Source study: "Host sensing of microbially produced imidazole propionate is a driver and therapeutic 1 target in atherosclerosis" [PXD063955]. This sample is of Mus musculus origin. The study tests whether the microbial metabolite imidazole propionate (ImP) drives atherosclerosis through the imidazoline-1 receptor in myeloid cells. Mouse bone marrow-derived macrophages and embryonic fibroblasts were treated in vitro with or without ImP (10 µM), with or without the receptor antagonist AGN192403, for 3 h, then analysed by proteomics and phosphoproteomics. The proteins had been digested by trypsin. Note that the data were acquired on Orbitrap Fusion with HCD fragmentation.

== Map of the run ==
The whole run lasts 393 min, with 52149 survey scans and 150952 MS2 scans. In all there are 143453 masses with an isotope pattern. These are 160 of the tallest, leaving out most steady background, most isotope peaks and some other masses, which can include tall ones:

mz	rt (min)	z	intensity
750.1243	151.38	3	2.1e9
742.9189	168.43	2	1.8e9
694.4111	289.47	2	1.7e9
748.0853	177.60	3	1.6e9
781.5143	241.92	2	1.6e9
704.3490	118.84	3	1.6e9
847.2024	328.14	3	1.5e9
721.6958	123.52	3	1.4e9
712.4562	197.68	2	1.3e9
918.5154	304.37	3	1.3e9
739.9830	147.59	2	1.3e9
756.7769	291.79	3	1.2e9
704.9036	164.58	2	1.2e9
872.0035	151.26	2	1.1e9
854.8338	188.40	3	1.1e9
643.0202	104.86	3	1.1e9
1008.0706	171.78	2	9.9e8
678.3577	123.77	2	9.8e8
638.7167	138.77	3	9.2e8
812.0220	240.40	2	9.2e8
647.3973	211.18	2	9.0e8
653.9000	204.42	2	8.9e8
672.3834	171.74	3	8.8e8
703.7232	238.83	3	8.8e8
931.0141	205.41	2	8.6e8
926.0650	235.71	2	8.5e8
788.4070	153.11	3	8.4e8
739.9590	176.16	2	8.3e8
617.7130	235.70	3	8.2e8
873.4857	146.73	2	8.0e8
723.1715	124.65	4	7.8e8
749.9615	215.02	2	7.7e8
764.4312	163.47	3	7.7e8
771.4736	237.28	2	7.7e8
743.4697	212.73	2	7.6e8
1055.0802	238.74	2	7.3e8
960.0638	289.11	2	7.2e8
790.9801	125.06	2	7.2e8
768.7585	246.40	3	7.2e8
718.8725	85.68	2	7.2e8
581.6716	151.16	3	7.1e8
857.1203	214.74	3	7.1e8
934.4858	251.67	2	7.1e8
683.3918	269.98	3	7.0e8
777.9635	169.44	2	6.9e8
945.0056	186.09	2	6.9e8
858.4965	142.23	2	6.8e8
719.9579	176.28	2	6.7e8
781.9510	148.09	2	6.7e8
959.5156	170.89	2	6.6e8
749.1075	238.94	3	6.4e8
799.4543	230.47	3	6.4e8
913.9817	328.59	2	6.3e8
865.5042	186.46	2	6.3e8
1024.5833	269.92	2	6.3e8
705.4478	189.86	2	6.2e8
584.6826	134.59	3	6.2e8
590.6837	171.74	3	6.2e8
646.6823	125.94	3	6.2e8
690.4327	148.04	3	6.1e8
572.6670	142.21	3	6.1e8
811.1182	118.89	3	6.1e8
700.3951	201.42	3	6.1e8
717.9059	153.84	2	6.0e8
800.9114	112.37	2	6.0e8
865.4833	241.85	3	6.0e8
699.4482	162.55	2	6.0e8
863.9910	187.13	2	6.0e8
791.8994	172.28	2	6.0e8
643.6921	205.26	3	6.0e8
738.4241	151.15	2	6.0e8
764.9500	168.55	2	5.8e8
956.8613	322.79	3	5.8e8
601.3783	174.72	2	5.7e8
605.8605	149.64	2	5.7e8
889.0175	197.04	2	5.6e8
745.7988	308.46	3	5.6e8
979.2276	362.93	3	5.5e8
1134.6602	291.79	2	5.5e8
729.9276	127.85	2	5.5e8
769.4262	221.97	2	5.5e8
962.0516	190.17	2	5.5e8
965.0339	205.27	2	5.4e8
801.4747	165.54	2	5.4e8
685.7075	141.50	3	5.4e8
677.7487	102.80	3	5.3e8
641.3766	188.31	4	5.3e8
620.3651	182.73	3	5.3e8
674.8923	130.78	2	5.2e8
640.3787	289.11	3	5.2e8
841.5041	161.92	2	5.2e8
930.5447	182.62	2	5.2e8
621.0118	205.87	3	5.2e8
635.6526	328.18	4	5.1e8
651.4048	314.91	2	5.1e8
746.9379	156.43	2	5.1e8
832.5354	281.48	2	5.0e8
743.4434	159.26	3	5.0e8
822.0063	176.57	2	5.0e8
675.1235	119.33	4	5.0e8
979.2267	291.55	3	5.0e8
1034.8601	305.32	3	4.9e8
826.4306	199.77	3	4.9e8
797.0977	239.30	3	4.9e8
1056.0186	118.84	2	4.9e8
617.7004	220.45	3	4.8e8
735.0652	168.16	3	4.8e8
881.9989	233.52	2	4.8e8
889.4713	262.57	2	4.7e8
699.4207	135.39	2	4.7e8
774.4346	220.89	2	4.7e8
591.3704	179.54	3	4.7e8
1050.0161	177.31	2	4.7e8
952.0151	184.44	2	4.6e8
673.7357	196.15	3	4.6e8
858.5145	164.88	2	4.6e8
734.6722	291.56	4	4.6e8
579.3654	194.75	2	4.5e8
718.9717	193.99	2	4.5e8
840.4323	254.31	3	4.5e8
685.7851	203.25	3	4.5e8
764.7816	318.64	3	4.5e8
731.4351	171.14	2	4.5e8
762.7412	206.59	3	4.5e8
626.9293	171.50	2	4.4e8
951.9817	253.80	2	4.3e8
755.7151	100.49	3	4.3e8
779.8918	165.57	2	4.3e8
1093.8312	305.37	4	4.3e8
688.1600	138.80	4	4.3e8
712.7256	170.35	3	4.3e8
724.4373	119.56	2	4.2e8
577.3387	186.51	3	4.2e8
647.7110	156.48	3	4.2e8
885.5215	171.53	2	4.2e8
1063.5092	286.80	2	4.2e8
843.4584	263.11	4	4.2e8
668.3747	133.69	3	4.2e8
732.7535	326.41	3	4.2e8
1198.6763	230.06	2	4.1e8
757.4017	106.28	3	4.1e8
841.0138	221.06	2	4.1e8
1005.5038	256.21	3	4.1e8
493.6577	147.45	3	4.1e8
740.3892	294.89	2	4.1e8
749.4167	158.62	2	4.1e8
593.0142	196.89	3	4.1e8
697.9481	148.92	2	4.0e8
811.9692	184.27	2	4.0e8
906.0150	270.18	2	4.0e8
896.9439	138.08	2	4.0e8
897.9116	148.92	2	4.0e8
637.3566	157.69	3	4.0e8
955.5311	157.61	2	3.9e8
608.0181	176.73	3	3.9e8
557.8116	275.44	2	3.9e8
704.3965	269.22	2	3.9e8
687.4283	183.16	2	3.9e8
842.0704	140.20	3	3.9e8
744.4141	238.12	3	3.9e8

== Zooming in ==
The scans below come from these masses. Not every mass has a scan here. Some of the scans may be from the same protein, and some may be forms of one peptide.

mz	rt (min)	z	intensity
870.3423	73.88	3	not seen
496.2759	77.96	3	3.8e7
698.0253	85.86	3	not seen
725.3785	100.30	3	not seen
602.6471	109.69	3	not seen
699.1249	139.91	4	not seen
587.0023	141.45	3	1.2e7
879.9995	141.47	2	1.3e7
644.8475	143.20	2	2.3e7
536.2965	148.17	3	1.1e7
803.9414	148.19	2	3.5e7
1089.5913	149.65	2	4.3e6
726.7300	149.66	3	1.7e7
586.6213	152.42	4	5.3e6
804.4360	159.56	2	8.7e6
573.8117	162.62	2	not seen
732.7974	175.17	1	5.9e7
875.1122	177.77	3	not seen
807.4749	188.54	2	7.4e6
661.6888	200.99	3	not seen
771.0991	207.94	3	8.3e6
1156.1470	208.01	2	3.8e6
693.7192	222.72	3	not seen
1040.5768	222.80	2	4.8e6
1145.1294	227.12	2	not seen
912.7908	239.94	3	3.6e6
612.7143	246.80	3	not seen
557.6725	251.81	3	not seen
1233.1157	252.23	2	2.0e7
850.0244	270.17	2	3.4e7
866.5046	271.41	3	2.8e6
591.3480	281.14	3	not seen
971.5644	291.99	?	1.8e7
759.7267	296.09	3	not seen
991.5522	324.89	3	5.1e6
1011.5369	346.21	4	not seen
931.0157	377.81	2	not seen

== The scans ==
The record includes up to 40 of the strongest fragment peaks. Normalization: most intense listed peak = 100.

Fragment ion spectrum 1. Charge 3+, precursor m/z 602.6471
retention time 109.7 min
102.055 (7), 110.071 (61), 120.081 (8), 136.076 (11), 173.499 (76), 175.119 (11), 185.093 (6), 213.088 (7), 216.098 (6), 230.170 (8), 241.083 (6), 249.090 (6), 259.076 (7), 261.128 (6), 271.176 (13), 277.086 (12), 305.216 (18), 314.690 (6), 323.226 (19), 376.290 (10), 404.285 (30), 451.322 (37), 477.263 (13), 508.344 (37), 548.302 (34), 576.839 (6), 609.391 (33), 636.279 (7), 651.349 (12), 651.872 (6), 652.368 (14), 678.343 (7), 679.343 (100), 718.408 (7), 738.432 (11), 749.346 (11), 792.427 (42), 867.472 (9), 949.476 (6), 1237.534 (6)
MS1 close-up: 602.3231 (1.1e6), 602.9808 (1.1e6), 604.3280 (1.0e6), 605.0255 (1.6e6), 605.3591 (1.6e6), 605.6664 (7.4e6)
Fragment matches:
- 102.055: immonium E
- 249.090: int(M(ox)E-CO)
- 259.076: int(M(ox)E-H2O)
- 261.128: int(IM(ox))
- 277.086: int(M(ox)E)
- 305.216: cleaved tag
- 451.322: y1
- 477.263: b2
- 508.344: y2
- 548.302: b3
- 609.391: y3
- 651.349: a4
- 679.343: b4
- 738.432: y4
- 792.427: b5
- 867.472: y5
Possible sequences:
1. (tmtpro)-GDAMIM(ox)EETGK(tmtpro) - high

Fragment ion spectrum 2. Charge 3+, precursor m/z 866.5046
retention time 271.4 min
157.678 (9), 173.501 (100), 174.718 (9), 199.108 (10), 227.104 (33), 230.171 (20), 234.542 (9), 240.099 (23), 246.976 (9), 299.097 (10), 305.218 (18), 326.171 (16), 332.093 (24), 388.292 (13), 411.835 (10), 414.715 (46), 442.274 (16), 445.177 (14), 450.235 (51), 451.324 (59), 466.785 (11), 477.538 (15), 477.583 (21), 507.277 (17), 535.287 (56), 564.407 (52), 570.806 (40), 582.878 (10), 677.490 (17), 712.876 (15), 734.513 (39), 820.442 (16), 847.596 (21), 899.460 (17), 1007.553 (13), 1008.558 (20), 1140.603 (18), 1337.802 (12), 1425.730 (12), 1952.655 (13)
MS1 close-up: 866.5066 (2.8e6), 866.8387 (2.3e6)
Fragment matches: no ion series assigned
Possible sequences: not identified
Part of the spectrum fits: (tmtpro)-HEAGEALGAIGNPEVLGLLK(tmtpro) (3+), giving y2 564.407, y3 677.490, y4 734.513, y5 847.596, b6 899.460, b9 1140.603

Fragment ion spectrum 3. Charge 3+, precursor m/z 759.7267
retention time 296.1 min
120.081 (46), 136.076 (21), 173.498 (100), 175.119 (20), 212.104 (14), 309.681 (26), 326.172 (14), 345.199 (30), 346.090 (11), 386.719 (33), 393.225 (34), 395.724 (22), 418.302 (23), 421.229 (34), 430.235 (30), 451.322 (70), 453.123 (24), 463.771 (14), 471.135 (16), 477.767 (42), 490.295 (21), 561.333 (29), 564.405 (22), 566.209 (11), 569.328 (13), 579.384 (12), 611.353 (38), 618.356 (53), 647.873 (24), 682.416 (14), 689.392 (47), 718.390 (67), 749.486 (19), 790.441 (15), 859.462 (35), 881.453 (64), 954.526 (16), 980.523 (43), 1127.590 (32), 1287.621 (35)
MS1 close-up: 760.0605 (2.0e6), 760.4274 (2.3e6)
Fragment matches:
- 120.081: immonium F
- 136.076: immonium Y
- 175.119: y1
- 326.172: int(PLD)
- 393.225: y3
- 490.295: b3
- 561.333: b4
- 618.356: b5
- 689.392: b6
- 718.390: y6
- 790.441: b7
- 859.462: b8-H2O
- 881.453: y7
- 980.523: y8
- 1127.590: y9
- 1287.621: y10
Possible sequences:
1. (tmtpro)-GGAAGATSLC(cam)FVYPLDFAR - high

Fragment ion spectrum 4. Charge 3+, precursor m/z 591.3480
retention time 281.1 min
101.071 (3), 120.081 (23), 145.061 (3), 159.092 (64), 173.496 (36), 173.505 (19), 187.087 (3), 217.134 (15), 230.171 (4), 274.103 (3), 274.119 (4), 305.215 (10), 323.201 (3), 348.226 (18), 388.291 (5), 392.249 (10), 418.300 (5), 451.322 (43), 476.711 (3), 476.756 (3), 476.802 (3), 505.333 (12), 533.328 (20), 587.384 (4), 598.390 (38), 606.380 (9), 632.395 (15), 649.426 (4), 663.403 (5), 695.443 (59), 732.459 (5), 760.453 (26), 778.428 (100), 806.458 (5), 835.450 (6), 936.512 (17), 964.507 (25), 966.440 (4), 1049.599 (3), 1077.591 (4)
Fragment matches:
- 120.081: immonium F
- 159.092: immonium W
- 274.103: int(TGD)
- 305.215: cleaved tag
- 348.226: y3^2
- 392.249: b1
- 451.322: y1
- 505.333: b2
- 598.390: y2
- 606.380: b3
- 663.403: b4
- 695.443: y3
- 778.428: b5
- 936.512: a6
- 964.507: b6
- 1049.599: a7
- 1077.591: b7
Possible sequences:
1. (tmtpro)-SLTGDWIPFK(tmtpro) - high

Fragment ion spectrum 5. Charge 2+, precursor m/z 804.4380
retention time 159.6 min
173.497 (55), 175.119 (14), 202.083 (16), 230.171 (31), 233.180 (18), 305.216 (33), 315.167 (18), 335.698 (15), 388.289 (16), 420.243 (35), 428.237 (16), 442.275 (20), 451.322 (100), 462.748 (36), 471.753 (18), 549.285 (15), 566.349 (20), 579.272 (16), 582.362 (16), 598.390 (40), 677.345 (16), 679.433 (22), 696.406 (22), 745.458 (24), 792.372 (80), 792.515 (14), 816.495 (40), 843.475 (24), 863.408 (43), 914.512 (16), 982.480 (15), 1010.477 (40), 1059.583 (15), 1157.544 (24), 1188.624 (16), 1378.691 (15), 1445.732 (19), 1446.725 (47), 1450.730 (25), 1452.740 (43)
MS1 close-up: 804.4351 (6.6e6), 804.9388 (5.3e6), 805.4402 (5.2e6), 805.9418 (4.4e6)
Fragment matches:
- 305.216: cleaved tag
- 420.243: b1
- 451.322: y1
- 549.285: b2
- 598.390: y2
- 677.345: b4
- 745.458: y3
- 792.372: b5
- 816.495: y4
- 863.408: b6
- 982.480: a7
- 1010.477: b7
- 1059.583: y7
- 1157.544: b8
- 1188.624: y8
Possible sequences:
1. (tmtpro)-DEGAN(deam)AFFK(tmtpro) - fairly high

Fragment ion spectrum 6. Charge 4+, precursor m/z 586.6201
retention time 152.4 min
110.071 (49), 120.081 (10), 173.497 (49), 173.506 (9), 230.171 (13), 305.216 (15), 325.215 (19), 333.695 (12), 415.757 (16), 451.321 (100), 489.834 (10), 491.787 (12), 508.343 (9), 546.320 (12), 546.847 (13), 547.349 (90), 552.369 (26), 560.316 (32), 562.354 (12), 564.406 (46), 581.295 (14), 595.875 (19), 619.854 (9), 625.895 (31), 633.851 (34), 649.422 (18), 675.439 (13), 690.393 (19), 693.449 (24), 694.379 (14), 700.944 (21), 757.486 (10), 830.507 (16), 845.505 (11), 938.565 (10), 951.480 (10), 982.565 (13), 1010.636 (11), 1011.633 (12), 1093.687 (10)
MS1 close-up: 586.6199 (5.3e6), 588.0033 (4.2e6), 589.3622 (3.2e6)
Fragment matches:
- 110.071: immonium H
- 305.216: cleaved tag
- 415.757: y4^2
- 451.321: y1
- 489.834: b3^2
- 547.349: b4^2
- 564.406: y2
- 595.875: b5^2
- 625.895: y8^2
- 675.439: y3-H2O
- 693.449: y3
- 700.944: b7^2
- 757.486: b8^2
- 830.507: y4
- 938.565: b11-NH3^2
- 1093.687: b4
Possible sequences:
1. (tmtpro)-LK(tmtpro)QDPPIIHELK(tmtpro) - high

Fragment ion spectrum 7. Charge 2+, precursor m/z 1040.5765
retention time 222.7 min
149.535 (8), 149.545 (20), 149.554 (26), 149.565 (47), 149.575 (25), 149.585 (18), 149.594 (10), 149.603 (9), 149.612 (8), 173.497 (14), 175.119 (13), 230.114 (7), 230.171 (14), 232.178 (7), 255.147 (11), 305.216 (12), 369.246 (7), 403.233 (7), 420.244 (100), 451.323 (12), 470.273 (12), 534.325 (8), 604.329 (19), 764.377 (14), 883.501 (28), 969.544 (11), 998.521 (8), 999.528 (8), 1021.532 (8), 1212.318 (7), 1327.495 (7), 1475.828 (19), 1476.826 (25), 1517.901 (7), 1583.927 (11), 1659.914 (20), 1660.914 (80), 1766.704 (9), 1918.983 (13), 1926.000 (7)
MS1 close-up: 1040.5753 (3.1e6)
Fragment matches:
- 175.119: y1
- 255.147: y2-NH3
- 305.216: cleaved tag
- 420.244: b1
- 470.273: y4
- 604.329: b3
- 883.501: y8
- 998.521: y9
- 999.528: y9 isotope
- 1475.828: y14
- 1476.826: y14 isotope
- 1659.914: y16
- 1660.914: y16 isotope
Possible sequences:
1. (tmtpro)-DPSPGPLIDVSNIPTPR via the M+1 peak - fairly high

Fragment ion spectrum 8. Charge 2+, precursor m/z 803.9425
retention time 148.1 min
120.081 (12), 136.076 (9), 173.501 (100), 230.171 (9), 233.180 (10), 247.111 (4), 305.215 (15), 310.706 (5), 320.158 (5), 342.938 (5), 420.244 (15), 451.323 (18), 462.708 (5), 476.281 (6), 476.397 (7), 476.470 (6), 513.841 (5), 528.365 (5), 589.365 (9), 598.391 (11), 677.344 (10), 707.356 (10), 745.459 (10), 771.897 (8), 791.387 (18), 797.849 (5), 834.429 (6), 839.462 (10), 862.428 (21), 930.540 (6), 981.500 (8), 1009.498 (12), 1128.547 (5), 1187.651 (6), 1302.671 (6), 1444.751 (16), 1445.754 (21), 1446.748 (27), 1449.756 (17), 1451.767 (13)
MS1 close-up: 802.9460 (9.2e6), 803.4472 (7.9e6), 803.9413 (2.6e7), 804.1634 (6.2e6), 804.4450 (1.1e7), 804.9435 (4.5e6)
Relative to scan 5, this peptide measures about 0.99 Da lighter. Shared peaks include scan 5's b1, b4, y1, y2 and y3. Shifted by that mass: scan 5's b5 to 791.387, b6 to 862.428, b7 to 1009.498, y8 to 1187.651.
Fragment matches:
- 120.081: immonium F
- 305.215: cleaved tag
- 420.244: b1
- 451.323: y1
- 598.391: y2
- 677.344: b4
- 745.459: y3
- 791.387: b5
- 834.429: a6
- 862.428: b6
- 930.540: y5
- 981.500: a7
- 1009.498: b7
- 1187.651: y8
Possible sequences:
1. (tmtpro)-DEGANAFFK(tmtpro) - high

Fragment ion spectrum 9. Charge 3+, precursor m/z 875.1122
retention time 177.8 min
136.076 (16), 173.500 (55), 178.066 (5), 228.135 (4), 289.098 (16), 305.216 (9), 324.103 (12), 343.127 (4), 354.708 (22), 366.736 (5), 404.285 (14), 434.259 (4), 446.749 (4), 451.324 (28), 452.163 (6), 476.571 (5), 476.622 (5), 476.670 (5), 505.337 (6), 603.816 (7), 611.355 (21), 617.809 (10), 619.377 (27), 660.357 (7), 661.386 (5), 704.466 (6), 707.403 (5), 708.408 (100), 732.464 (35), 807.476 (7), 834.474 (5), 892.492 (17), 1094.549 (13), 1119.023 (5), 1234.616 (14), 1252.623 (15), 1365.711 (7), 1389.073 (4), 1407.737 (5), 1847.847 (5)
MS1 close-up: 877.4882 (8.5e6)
Fragment matches:
- 136.076: immonium Y
- 228.135: int(NI)
- 289.098: int(C(cam)Q)
- 305.216: cleaved tag
- 324.103: int(YC(cam))
- 354.708: y3^2
- 404.285: b1
- 451.324: y1
- 452.163: int(YC(cam)Q)
- 505.337: b2
- 611.355: y2
- 619.377: b3
- 704.466: a4
- 708.408: y3
- 732.464: b4
- 807.476: y4
- 892.492: b5
- 1094.549: b7
- 1234.616: b9-H2O
- 1252.623: b9
- 1365.711: b10
Possible sequences:
1. (tmtpro)-VTNIC(cam)SDGTLYC(cam)QVPC(cam)K(tmtpro) - high

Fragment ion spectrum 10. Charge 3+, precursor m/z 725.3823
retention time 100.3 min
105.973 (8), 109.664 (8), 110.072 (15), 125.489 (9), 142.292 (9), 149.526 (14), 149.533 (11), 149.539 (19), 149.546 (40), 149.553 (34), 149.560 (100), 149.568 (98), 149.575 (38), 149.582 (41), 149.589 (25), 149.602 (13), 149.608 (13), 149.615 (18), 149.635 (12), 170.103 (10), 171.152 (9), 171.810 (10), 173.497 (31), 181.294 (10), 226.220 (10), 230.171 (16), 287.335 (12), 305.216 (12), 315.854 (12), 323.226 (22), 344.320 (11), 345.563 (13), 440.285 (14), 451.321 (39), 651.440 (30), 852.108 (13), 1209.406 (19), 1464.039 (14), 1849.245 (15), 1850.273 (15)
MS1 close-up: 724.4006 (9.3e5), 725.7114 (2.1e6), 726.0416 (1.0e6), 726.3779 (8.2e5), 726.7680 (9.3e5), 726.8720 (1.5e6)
Fragment matches: no ion series assigned
Possible sequences: none found

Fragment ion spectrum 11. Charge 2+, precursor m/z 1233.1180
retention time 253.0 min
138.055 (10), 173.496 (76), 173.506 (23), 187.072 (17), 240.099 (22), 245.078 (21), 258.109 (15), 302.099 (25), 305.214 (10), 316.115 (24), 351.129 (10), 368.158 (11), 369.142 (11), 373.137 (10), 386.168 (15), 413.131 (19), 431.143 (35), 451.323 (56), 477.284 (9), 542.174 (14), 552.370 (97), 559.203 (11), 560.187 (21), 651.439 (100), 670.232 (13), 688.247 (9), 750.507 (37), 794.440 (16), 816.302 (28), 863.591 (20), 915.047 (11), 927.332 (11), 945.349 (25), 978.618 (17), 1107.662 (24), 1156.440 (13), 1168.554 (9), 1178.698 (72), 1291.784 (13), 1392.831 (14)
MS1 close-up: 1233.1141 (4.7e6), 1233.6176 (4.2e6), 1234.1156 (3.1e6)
Fragment matches:
- 187.072: b2
- 240.099: int(EQ-H2O)
- 245.078: int(ED)
- 258.109: int(EQ)
- 302.099: int(GED)
- 305.214: cleaved tag
- 316.115: b3
- 368.158: int(EQQ-H2O)
- 373.137: int(DEQ)
- 386.168: int(EQQ)
- 413.131: b4-H2O
- 431.143: b4
- 451.323: y1
- 542.174: b5-H2O
- 552.370: y2
- 560.187: b5
- 651.439: y3
- 670.232: b6-H2O
- 688.247: b6
- 750.507: y4
- 816.302: b7
- 863.591: y5
- 927.332: b8-H2O
- 945.349: b8
- 978.618: y6
- 1107.662: y7
- 1156.440: b10-H2O
- 1178.698: y8
- 1291.784: y9
- 1392.831: y10
Possible sequences:
1. (ac)-SGEDEQQEQTIAEDLVVTK(tmtpro) - high

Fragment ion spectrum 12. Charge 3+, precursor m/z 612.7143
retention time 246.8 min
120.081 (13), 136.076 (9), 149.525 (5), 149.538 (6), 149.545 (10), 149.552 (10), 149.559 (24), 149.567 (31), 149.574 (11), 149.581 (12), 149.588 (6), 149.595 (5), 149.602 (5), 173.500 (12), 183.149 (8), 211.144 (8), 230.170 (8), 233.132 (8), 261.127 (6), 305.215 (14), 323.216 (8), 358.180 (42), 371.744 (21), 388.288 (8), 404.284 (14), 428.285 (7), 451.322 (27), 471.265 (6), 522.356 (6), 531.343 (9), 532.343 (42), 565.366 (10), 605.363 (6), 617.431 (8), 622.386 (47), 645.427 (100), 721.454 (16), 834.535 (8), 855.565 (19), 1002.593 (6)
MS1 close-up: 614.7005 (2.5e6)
Fragment matches:
- 183.149: int(IP-CO)
- 211.144: int(IP)
- 233.132: int(IM(ox)-CO)
- 261.127: int(IM(ox))
- 305.215: cleaved tag
- 358.180: int(PIM(ox))
- 404.284: b1
- 451.322: y1
- 471.265: int(IPIM(ox))
- 532.343: b2
- 565.366: y2
- 605.363: y3-NH3
- 617.431: a3
- 622.386: y3
- 645.427: b3
- 721.454: y4
- 834.535: y5
- 855.565: b5
- 1002.593: b6
Possible sequences:
1. (tmtpro)-VQIPIM(ox)LVGNK(tmtpro) - high

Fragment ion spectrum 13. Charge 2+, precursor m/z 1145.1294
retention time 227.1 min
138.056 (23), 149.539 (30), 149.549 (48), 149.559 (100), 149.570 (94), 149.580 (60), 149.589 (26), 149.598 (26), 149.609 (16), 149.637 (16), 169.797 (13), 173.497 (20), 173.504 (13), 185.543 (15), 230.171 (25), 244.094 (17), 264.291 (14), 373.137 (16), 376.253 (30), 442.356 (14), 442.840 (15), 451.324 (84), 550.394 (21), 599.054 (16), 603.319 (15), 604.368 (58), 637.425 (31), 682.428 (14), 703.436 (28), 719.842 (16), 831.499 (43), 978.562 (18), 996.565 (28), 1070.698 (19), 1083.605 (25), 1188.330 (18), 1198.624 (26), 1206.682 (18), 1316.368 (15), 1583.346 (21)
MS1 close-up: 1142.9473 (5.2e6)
Fragment matches:
- 376.253: b1
- 451.324: y1
- 550.394: y2
- 604.368: b3
- 637.425: y3
- 703.436: b4
- 831.499: b5
- 978.562: b6
- 996.565: y7
- 1083.605: y8
- 1198.624: y9
- 1206.682: b8
Possible sequences:
1. (tmtpro)-ALDVQFLDSGNSTSVK(tmtpro) - high

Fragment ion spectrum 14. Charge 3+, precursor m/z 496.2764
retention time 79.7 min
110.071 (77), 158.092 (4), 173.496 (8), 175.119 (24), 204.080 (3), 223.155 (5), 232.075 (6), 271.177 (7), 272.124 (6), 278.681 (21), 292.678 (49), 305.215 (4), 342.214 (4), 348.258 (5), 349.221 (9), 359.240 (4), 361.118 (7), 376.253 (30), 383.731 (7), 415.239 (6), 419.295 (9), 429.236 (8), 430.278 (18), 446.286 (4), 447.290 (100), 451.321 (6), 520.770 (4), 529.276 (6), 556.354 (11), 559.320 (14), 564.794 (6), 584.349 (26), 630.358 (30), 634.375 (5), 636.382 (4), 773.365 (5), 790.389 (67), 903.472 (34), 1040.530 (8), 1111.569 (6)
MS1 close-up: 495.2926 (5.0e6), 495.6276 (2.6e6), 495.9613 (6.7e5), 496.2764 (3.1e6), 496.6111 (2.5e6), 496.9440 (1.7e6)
Fragment matches:
- 110.071: immonium H
- 158.092: y1-NH3
- 175.119: y1
- 204.080: int(C(cam)A-CO)
- 232.075: int(C(cam)A)
- 271.177: y2-NH3
- 272.124: int(AEA)
- 292.678: b3^2
- 305.215: cleaved tag
- 342.214: y3-NH3
- 348.258: a1
- 349.221: b4^2
- 359.240: y3
- 361.118: int(C(cam)AE)
- 376.253: b1
- 419.295: a2
- 429.236: b5^2
- 430.278: y4
- 447.290: b2
- 520.770: y9^2
- 529.276: b7^2
- 556.354: a3
- 559.320: y5
- 564.794: b8^2
- 584.349: b3
- 630.358: y6
- 773.365: y7-NH3
- 790.389: y7
- 903.472: y8
- 1040.530: y9
- 1111.569: y10
Possible sequences:
1. (tmtpro)-AAHLC(cam)AEAALR - high

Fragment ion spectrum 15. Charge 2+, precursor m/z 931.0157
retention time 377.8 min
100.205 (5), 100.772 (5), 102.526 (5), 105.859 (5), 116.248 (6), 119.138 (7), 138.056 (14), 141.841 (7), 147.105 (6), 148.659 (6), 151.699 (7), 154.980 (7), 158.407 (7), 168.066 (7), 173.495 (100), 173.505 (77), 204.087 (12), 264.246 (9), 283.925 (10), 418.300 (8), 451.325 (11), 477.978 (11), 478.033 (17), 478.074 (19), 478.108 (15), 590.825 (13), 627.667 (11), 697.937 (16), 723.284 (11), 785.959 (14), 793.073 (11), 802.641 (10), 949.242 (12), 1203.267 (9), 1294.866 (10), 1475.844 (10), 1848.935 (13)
Fragment matches: no ion series assigned
Possible sequences: no reliable match

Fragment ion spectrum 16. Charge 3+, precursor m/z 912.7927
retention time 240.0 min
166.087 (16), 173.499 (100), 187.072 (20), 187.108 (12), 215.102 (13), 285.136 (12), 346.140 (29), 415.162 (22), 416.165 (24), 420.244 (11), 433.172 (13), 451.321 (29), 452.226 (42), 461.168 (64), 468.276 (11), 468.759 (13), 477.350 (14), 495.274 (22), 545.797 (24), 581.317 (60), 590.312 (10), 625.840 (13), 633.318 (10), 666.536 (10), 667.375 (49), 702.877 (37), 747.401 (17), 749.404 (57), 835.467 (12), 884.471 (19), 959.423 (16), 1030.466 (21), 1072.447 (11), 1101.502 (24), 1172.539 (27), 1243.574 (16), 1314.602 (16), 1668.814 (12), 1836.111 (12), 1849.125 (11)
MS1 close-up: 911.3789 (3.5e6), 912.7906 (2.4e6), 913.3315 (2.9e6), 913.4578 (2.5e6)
Fragment matches:
- 452.226: y4
- 468.276: b1
- 667.375: b3
- 747.401: b4-NH3
- 835.467: b5
- 959.423: y9
- 1030.466: y10
- 1101.502: y11
- 1172.539: y12
- 1243.574: y13
- 1314.602: y14
Possible sequences:
1. (tmtpro)-YAQPATATAATAAAAAAAAYSDGYGR - fairly high

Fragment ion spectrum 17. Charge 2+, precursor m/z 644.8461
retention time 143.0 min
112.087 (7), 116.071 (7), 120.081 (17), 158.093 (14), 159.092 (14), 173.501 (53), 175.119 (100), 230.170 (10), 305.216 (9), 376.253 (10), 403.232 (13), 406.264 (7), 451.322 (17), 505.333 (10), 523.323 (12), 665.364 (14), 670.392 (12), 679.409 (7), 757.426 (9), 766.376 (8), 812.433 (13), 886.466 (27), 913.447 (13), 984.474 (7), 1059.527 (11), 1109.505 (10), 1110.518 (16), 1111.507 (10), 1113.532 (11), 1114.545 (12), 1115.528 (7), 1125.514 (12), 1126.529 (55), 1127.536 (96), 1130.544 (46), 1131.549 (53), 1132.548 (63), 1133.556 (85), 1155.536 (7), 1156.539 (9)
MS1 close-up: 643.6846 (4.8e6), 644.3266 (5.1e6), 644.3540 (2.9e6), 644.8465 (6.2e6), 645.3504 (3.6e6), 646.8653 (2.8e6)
Fragment matches:
- 112.087: immonium R-NH3
- 120.081: immonium F
- 158.093: y1-NH3
- 175.119: y1
- 305.216: cleaved tag
- 376.253: b1
- 403.232: y3
- 523.323: b2
- 670.392: b3
- 757.426: b4
- 766.376: y6
- 886.466: b5
- 913.447: y7
Possible sequences:
1. (tmtpro)-AFFSEVER - high

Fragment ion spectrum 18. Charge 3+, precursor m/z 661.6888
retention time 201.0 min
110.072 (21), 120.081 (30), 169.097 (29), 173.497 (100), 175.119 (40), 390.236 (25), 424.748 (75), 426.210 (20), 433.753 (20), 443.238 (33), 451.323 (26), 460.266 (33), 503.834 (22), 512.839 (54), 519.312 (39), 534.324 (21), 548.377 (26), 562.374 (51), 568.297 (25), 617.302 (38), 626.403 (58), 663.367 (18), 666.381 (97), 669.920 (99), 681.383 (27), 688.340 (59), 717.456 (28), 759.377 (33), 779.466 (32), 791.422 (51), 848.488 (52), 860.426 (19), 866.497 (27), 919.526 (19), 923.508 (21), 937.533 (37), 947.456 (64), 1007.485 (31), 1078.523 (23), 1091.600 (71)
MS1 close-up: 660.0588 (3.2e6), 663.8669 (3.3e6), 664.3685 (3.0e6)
Fragment matches:
- 120.081: immonium F
- 175.119: y1
- 426.210: y4-NH3
- 443.238: y4
- 519.312: b2
- 617.302: y6
- 666.381: b3
- 688.340: y7
- 759.377: y8
- 779.466: b4
- 848.488: b5-H2O
- 860.426: y9
- 866.497: b5
- 919.526: b6-H2O
- 937.533: b6
- 947.456: y10
Possible sequences:
1. (tmtpro)-DVFLSAVSTAASSPGNR - high
Probable second peptide in the scan: (tmtpro)-TQEQLASEMAELTAR (3+), giving b2 534.324, b3 663.367, b4 791.422, y9 1007.485, y10 1078.523

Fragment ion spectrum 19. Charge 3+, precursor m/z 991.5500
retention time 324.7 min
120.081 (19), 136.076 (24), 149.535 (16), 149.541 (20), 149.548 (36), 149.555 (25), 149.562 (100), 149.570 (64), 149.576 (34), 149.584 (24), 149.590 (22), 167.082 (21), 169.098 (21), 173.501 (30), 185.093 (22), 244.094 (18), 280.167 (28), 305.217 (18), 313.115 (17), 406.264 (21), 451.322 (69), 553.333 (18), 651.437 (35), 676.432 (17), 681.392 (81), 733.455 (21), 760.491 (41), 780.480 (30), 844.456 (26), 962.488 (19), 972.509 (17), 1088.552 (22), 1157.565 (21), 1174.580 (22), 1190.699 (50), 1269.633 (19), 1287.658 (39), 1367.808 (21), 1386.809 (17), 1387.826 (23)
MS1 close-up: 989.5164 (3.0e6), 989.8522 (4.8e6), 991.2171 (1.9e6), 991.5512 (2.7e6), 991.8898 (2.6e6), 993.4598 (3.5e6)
Fragment matches:
- 120.081: immonium F
- 136.076: immonium Y
- 167.082: int(PS-H2O)
- 169.098: int(PA)
- 185.093: int(PS)
- 244.094: int(QD)
- 305.217: cleaved tag
- 406.264: b1
- 451.322: y1
- 553.333: b2
- 651.437: y3
- 681.392: b3
- 780.480: y4
- 844.456: b4
- 972.509: b5
- 1174.580: b7
- 1190.699: y8
- 1287.658: b8
Possible sequences:
1. (tmtpro)-TFQYQDSLPSLPVPALEESLK(tmtpro) via the M+2 peak - high

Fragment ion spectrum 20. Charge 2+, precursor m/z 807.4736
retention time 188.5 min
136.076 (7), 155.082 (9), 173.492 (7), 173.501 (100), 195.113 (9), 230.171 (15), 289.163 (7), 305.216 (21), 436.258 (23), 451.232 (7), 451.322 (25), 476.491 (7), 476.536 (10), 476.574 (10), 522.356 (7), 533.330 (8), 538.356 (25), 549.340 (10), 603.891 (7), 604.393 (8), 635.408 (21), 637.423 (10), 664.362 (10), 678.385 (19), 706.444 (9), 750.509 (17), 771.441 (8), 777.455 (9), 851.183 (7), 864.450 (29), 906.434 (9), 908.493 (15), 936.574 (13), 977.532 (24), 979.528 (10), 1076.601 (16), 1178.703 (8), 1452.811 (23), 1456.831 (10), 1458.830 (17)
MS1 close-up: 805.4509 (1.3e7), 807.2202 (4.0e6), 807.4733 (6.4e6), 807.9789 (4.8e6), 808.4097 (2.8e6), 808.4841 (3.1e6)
Fragment matches:
- 305.216: cleaved tag
- 436.258: b1
- 451.322: y1
- 538.356: y2
- 549.340: b2
- 637.423: y3
- 678.385: b3
- 750.509: y4
- 864.450: b5
- 936.574: y6
- 977.532: b6
- 1076.601: b7
- 1178.703: y8
Possible sequences:
1. (tmtpro)-MLEADLVSK(tmtpro) - high

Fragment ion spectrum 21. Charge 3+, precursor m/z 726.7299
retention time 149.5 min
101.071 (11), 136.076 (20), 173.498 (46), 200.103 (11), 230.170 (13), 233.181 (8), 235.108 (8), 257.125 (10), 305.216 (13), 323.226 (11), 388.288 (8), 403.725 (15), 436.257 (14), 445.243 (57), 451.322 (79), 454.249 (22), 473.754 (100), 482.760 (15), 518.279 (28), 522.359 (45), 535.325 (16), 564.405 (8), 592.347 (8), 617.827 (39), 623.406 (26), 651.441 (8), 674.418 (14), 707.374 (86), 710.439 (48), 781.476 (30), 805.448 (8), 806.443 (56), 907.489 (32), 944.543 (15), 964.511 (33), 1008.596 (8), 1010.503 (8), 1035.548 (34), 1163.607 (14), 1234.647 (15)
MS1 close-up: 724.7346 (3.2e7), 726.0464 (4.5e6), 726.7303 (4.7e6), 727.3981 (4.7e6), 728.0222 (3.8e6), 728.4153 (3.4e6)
Fragment matches:
- 101.071: immonium Q
- 136.076: immonium Y
- 200.103: int(AQ)
- 235.108: int(AY)
- 257.125: int(GAQ)
- 305.216: cleaved tag
- 436.257: b1
- 451.322: y1
- 522.359: y2
- 535.325: b2
- 592.347: b3
- 623.406: y3
- 707.374: b4
- 710.439: y4
- 781.476: y5
- 806.443: b5
- 907.489: b6
- 944.543: y6
- 964.511: b7
- 1035.548: b8
- 1163.607: b9
- 1234.647: b10
Possible sequences:
1. (tmtpro)-MVGDVTGAQAYASTAK(tmtpro) - high

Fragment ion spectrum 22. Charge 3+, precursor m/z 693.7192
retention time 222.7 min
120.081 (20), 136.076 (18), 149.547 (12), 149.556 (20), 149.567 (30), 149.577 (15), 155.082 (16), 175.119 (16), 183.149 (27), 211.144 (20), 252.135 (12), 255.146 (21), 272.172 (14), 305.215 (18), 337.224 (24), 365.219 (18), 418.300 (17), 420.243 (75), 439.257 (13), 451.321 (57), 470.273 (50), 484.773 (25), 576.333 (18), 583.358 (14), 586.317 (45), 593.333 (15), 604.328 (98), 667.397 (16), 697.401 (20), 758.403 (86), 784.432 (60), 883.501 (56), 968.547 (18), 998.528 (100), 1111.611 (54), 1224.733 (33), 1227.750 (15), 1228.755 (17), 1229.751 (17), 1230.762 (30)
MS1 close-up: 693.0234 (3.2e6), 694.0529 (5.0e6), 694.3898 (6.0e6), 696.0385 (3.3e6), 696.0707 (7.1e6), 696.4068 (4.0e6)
Fragment matches:
- 155.082: int(PG)
- 175.119: y1
- 183.149: int(PL-CO)
- 211.144: int(PL)
- 252.135: int(PGP)
- 255.146: y2-NH3
- 272.172: y2
- 305.215: cleaved tag
- 365.219: int(PGPL)
- 420.243: b1
- 439.257: int(PLID)
- 470.273: y4
- 576.333: a3
- 583.358: y5
- 586.317: b3-H2O
- 593.333: int(PGPLID)
- 604.328: b3
- 697.401: y6
- 758.403: b5
- 784.432: y7
- 883.501: y8
- 968.547: b7
- 998.528: y9
- 1111.611: y10
Possible sequences:
1. (tmtpro)-DPSPGPLIDVSNIPTPR - high

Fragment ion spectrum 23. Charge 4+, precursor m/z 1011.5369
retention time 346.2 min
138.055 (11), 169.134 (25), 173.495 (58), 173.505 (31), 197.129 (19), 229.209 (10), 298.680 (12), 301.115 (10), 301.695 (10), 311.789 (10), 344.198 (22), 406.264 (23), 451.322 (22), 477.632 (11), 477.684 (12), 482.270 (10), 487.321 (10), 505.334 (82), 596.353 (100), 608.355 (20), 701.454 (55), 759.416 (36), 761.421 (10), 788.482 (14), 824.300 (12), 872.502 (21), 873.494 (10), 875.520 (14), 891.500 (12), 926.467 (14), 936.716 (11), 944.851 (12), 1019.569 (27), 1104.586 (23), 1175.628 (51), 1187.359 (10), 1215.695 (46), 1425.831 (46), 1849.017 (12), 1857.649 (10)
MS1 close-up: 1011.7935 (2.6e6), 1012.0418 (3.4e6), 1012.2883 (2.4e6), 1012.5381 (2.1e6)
Fragment matches:
- 169.134: int(VP-CO)
- 197.129: int(VP)
- 298.680: y5^2
- 301.115: int(NDA)
- 344.198: int(PVF)
- 406.264: b1
- 482.270: y4-NH3
- 487.321: b2-H2O
- 505.334: b2
- 596.353: y5
- 608.355: y10^2
- 701.454: b4
- 759.416: y6
- 788.482: b5
- 872.502: y7
- 875.520: b6
- 1019.569: y8
- 1104.586: b8
- 1175.628: b9
- 1215.695: y10
- 1425.831: y12
Possible sequences:
1. (tmtpro)-TVPVSSNDAPSGTLQEAAALTSTDPLPVFLYPPVQR - fairly high

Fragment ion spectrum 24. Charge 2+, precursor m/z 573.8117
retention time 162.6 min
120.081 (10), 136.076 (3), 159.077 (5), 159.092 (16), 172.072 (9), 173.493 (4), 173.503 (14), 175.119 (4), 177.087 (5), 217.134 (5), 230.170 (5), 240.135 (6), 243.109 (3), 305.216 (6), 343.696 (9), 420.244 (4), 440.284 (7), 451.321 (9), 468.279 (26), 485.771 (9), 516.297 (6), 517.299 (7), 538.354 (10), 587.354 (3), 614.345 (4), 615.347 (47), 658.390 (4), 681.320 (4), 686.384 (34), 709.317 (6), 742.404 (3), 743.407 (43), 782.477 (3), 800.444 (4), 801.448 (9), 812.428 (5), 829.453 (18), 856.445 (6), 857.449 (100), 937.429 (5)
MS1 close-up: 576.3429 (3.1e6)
Fragment matches:
- 120.081: immonium F
- 136.076: immonium Y
- 159.077: y2-H2O
- 172.072: int(GN)
- 177.087: y2
- 243.109: int(AGN)
- 305.216: cleaved tag
- 440.284: a1
- 468.279: b1
- 587.354: a2
- 615.347: b2
- 658.390: a3
- 686.384: b3
- 743.407: b4
- 829.453: a5
- 857.449: b5
Possible sequences:
1. (tmtpro)-YFAGNLAS - high

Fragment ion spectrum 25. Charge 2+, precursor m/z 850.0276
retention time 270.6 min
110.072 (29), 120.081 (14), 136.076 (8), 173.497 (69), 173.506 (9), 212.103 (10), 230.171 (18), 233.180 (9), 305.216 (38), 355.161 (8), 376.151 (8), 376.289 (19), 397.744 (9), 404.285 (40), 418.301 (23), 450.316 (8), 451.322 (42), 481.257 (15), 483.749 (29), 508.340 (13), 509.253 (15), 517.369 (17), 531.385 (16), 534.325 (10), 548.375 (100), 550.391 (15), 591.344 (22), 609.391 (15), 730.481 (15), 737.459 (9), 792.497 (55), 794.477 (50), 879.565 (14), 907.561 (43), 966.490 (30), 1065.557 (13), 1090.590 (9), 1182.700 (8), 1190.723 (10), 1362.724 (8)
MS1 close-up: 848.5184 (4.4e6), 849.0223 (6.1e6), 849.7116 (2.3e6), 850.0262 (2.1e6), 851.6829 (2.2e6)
Fragment matches:
- 120.081: immonium F
- 136.076: immonium Y
- 305.216: cleaved tag
- 376.289: a1
- 404.285: b1
- 451.322: y1
- 517.369: b2
- 548.375: y2
- 737.459: b4
- 792.497: y4
- 794.477: b5
- 879.565: a6
- 907.561: b6
- 1182.700: y8
Possible sequences:
1. (tmtpro)-VIGYGLPFPK(tmtpro) - high

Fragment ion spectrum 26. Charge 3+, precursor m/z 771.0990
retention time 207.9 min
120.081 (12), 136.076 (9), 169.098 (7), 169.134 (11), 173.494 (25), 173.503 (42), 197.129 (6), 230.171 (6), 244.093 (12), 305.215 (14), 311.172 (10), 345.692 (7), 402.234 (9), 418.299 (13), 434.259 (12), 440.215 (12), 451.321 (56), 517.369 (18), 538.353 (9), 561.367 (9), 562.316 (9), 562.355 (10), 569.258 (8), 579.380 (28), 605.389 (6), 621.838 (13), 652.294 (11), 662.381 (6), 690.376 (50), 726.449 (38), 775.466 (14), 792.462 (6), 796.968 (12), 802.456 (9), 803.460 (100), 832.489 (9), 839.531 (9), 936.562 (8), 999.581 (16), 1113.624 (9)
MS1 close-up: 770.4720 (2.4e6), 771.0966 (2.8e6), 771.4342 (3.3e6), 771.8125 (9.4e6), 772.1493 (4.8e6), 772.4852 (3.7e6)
Fragment matches:
- 120.081: immonium F
- 169.134: int(PV-CO)
- 197.129: int(PV)
- 244.093: int(NE)
- 305.215: cleaved tag
- 311.172: int(PVN)
- 434.259: b1
- 440.215: int(PVNE)
- 451.321: y1
- 561.367: y2-H2O
- 562.316: b2
- 562.355: y2-NH3
- 569.258: int(PVNEE)
- 579.380: y2
- 662.381: a3
- 690.376: b3
- 726.449: y3
- 775.466: a4
- 802.456: y11-H2O^2
- 803.460: b4
- 839.531: y4
- 999.581: b6
- 1113.624: b7
Possible sequences:
1. (tmtpro)-EQQLPVNEETLFQK(tmtpro) - high

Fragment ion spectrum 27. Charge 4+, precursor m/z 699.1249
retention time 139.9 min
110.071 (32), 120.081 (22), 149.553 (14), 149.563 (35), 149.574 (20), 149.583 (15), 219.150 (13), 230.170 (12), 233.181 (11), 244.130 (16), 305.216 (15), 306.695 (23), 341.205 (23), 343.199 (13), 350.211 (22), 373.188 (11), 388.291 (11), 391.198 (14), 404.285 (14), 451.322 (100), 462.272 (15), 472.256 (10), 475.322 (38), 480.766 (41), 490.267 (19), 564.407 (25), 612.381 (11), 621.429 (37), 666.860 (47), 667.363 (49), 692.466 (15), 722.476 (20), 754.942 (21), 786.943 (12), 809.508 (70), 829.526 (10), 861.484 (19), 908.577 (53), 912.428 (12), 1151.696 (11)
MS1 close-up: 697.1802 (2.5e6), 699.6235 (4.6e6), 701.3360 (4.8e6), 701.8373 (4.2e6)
Fragment matches:
- 110.071: immonium H
- 120.081: immonium F
- 305.216: cleaved tag
- 306.695: b3^2
- 341.205: b4-H2O^2
- 350.211: b4^2
- 404.285: b1
- 451.322: y1
- 472.256: b6-NH3^2
- 475.322: b2
- 480.766: b6^2
- 564.407: y2
- 612.381: b3
- 692.466: y3
- 754.942: y11-CH4SO^2
- 786.943: y11^2
- 829.526: y4
Possible sequences:
1. (tmtpro)-VAHSFNC(cam)TPIEGM(ox)LSHQLK(tmtpro) - high

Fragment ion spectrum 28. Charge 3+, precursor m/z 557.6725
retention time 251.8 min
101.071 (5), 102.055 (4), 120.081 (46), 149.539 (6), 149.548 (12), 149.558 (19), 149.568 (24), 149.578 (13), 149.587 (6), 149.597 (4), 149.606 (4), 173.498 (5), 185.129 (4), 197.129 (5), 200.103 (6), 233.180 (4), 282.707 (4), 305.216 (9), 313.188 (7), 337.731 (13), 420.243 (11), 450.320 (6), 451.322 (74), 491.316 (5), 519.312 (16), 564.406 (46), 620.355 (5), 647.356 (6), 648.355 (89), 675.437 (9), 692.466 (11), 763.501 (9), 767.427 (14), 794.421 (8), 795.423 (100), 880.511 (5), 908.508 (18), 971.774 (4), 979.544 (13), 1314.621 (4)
Fragment matches:
- 101.071: immonium Q
- 102.055: immonium E
- 120.081: immonium F
- 185.129: int(LA)
- 200.103: int(AQ)
- 282.707: y2^2
- 305.216: cleaved tag
- 313.188: int(LAQ)
- 420.243: b1
- 451.322: y1
- 491.316: a2
- 519.312: b2
- 564.406: y2
- 620.355: a3
- 648.355: b3
- 675.437: y3-NH3
- 692.466: y3
- 763.501: y4
- 767.427: a4
- 795.423: b4
- 880.511: a5
- 908.508: b5
- 979.544: b6
Possible sequences:
1. (tmtpro)-DVEFLAQLK(tmtpro) - high

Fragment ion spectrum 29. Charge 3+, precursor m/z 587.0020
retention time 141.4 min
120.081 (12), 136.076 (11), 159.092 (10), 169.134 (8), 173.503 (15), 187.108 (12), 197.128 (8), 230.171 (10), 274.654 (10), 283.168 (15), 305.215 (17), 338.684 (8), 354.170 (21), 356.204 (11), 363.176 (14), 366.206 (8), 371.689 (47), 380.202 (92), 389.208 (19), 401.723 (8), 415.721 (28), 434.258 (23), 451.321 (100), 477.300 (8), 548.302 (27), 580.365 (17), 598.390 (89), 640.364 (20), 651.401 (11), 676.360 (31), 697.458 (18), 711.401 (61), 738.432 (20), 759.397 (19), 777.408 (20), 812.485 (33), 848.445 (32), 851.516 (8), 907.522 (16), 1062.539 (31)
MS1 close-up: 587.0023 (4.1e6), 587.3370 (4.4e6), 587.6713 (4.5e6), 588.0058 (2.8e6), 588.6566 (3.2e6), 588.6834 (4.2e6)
Fragment matches:
- 120.081: immonium F
- 305.215: cleaved tag
- 434.258: b1
- 451.321: y1
- 548.302: b2
- 598.390: y2
- 676.360: b3
- 697.458: y3
- 759.397: b4-H2O
- 777.408: b4
- 812.485: y4
- 848.445: b5
- 1062.539: b7
Possible sequences:
1. (tmtpro)-ENQTAVDVFK(tmtpro) - high

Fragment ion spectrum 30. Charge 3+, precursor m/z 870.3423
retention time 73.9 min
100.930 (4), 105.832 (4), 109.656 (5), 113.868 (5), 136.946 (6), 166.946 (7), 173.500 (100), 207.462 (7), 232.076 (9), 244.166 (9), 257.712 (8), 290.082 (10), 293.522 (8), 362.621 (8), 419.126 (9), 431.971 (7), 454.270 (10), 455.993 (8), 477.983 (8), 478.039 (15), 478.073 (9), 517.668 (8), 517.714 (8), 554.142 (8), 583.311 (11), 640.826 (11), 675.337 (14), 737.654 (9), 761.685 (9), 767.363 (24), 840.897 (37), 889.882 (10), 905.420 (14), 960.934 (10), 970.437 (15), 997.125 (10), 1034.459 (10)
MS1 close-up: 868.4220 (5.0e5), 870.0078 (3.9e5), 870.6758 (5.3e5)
Fragment matches: no ion series assigned
Possible sequences: none found

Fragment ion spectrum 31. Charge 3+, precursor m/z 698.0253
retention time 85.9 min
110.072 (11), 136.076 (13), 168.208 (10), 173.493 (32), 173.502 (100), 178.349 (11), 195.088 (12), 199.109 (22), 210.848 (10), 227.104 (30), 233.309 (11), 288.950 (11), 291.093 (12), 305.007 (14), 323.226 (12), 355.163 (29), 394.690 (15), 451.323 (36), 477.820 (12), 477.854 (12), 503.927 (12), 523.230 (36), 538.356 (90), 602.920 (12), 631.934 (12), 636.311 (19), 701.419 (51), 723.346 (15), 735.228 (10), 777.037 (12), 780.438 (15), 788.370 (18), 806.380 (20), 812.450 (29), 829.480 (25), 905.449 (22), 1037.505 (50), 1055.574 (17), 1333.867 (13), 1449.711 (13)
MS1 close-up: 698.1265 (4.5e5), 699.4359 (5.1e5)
Fragment matches:
- 110.072: immonium H
- 136.076: immonium Y
- 195.088: b2
- 199.109: int(PE-CO)
- 227.104: int(PE)
- 355.163: int(PEQ)
- 451.323: y1
- 523.230: b6
- 538.356: y2
- 636.311: b7
- 701.419: y3
- 723.346: b8
- 806.380: b9-H2O
- 812.450: y4-NH3
- 829.480: y4
- 905.449: b10-H2O
- 1037.505: b11
- 1055.574: y6
Possible sequences:
1. HGAGAEISTVNPEQYSK(tmtpro) - high

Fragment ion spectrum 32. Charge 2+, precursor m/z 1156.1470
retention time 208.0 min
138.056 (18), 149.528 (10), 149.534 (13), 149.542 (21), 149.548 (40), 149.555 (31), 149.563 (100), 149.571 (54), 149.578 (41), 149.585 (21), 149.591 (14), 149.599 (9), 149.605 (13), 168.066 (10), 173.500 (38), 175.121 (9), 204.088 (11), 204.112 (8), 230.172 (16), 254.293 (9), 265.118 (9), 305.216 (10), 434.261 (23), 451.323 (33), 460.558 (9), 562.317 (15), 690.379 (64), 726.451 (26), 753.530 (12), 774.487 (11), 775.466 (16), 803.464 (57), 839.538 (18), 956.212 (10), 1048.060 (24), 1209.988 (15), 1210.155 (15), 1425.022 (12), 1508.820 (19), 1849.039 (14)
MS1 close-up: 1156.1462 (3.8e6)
Same neutral mass as scan 26, in a different charge state and at about the same time. The peaks in common include that scan's b1, b2, b3, b4, y1, y3 and y4.
Fragment matches:
- 305.216: cleaved tag
- 434.261: b1
- 451.323: y1
- 562.317: b2
- 690.379: b3
- 726.451: y3
- 775.466: a4
- 803.464: b4
- 839.538: y4
Possible sequences:
1. (tmtpro)-EQQLPVNEETLFQK(tmtpro) - high

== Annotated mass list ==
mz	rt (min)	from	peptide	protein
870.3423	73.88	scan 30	no label	-
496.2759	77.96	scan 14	(tmtpro)-AAHLC(cam)AEAALR	Pa2g4
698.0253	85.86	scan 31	HGAGAEISTVNPEQYSK(tmtpro)	Pip4k2a (or a close relative)
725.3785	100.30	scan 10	no label	-
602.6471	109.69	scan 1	(tmtpro)-GDAMIM(ox)EETGK(tmtpro)	Pa2g4
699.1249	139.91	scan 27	(tmtpro)-VAHSFNC(cam)TPIEGM(ox)LSHQLK(tmtpro)	Pa2g4
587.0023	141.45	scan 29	(tmtpro)-ENQTAVDVFK(tmtpro)	Rheb
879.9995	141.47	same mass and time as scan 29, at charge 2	(tmtpro)-ENQTAVDVFK(tmtpro)	Rheb
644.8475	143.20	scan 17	(tmtpro)-AFFSEVER	Pa2g4
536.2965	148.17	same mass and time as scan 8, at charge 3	(tmtpro)-DEGANAFFK(tmtpro)	Slc25a4
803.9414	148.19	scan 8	(tmtpro)-DEGANAFFK(tmtpro)	Slc25a4
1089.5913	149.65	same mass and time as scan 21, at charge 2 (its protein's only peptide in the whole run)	(tmtpro)-MVGDVTGAQAYASTAK(tmtpro)	Ifitm3 (rests on one peptide)
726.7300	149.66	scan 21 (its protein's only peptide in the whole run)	(tmtpro)-MVGDVTGAQAYASTAK(tmtpro)	Ifitm3 (rests on one peptide)
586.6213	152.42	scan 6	(tmtpro)-LK(tmtpro)QDPPIIHELK(tmtpro)	Dnajb4
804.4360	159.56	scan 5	(tmtpro)-DEGAN(deam)AFFK(tmtpro)	Slc25a4
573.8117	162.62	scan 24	(tmtpro)-YFAGNLAS	Slc25a4 (or a close relative)
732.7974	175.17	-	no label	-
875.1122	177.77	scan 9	(tmtpro)-VTNIC(cam)SDGTLYC(cam)QVPC(cam)K(tmtpro)	Tdrd7
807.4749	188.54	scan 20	(tmtpro)-MLEADLVSK(tmtpro)	Tdrd7
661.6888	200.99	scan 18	(tmtpro)-DVFLSAVSTAASSPGNR	Tdrd7
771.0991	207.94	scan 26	(tmtpro)-EQQLPVNEETLFQK(tmtpro)	Pogz
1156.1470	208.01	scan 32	(tmtpro)-EQQLPVNEETLFQK(tmtpro)	Pogz
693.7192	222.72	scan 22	(tmtpro)-DPSPGPLIDVSNIPTPR	Exoc4
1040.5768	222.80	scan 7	(tmtpro)-DPSPGPLIDVSNIPTPR via the M+1 peak	Exoc4
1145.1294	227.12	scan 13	(tmtpro)-ALDVQFLDSGNSTSVK(tmtpro)	Tdrd7
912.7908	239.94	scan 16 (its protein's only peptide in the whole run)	(tmtpro)-YAQPATATAATAAAAAAAAYSDGYGR	Rbfox2 (rests on one peptide)
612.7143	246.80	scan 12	(tmtpro)-VQIPIM(ox)LVGNK(tmtpro)	Rheb
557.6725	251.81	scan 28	(tmtpro)-DVEFLAQLK(tmtpro)	Pip4k2a (or a close relative)
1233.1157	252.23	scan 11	(ac)-SGEDEQQEQTIAEDLVVTK(tmtpro)	Pa2g4
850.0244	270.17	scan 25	(tmtpro)-VIGYGLPFPK(tmtpro)	Dnajb4
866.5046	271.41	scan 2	no label	-
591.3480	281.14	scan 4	(tmtpro)-SLTGDWIPFK(tmtpro)	Tdrd7
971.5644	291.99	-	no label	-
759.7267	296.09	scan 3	(tmtpro)-GGAAGATSLC(cam)FVYPLDFAR	Slc25a4 (or a close relative)
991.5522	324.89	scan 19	(tmtpro)-TFQYQDSLPSLPVPALEESLK(tmtpro) via the M+2 peak	Crot
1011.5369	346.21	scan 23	(tmtpro)-TVPVSSNDAPSGTLQEAAALTSTDPLPVFLYPPVQR	Pogz
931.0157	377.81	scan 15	no label	-

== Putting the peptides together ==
- Scans 1, 11, 14, 17 and 27: 5 peptides of Proliferation-associated protein 2G4 (Pa2g4, P50580). These scans cover residues 2-20, 52-62, 145-155, 173-191 and 264-271 of its 394 residues.
- Scans 3, 5, 8 and 24: 3 peptides of ADP/ATP translocase 1 (Slc25a4, P48962). These scans cover residues 112-138 and 264-272 of its 298 residues. 2 of the peptides could also come from a close relative.
- Scans 4, 9, 13, 18 and 20: 5 peptides of Tudor domain-containing protein 7 (Tdrd7, Q8K1H1). These scans cover residues 1-9, 33-42, 646-662, 719-734 and 835-851 of its 1086 residues.
- Scans 6 and 25: 2 peptides of DnaJ homolog subfamily B member 4 (Dnajb4, Q9D832). These scans cover residues 154-165 and 293-302 of its 337 residues.
- Scans 12 and 29: 2 peptides of GTP-binding protein Rheb (Rheb, Q921J2). These scans cover residues 110-120 and 152-161 of its 184 residues.
- Scans 23, 26 and 32: 2 peptides of Pogo transposable element with ZNF domain (Pogz, Q8BZH4). These scans cover residues 696-731 and 1036-1049 of its 1409 residues.
- Scans 28 and 31: 2 peptides of Phosphatidylinositol 5-phosphate 4-kinase type-2 alpha (Pip4k2a, O70172). These scans cover residues 262-270 and 379-395 of its 405 residues. Each could also come from a close relative.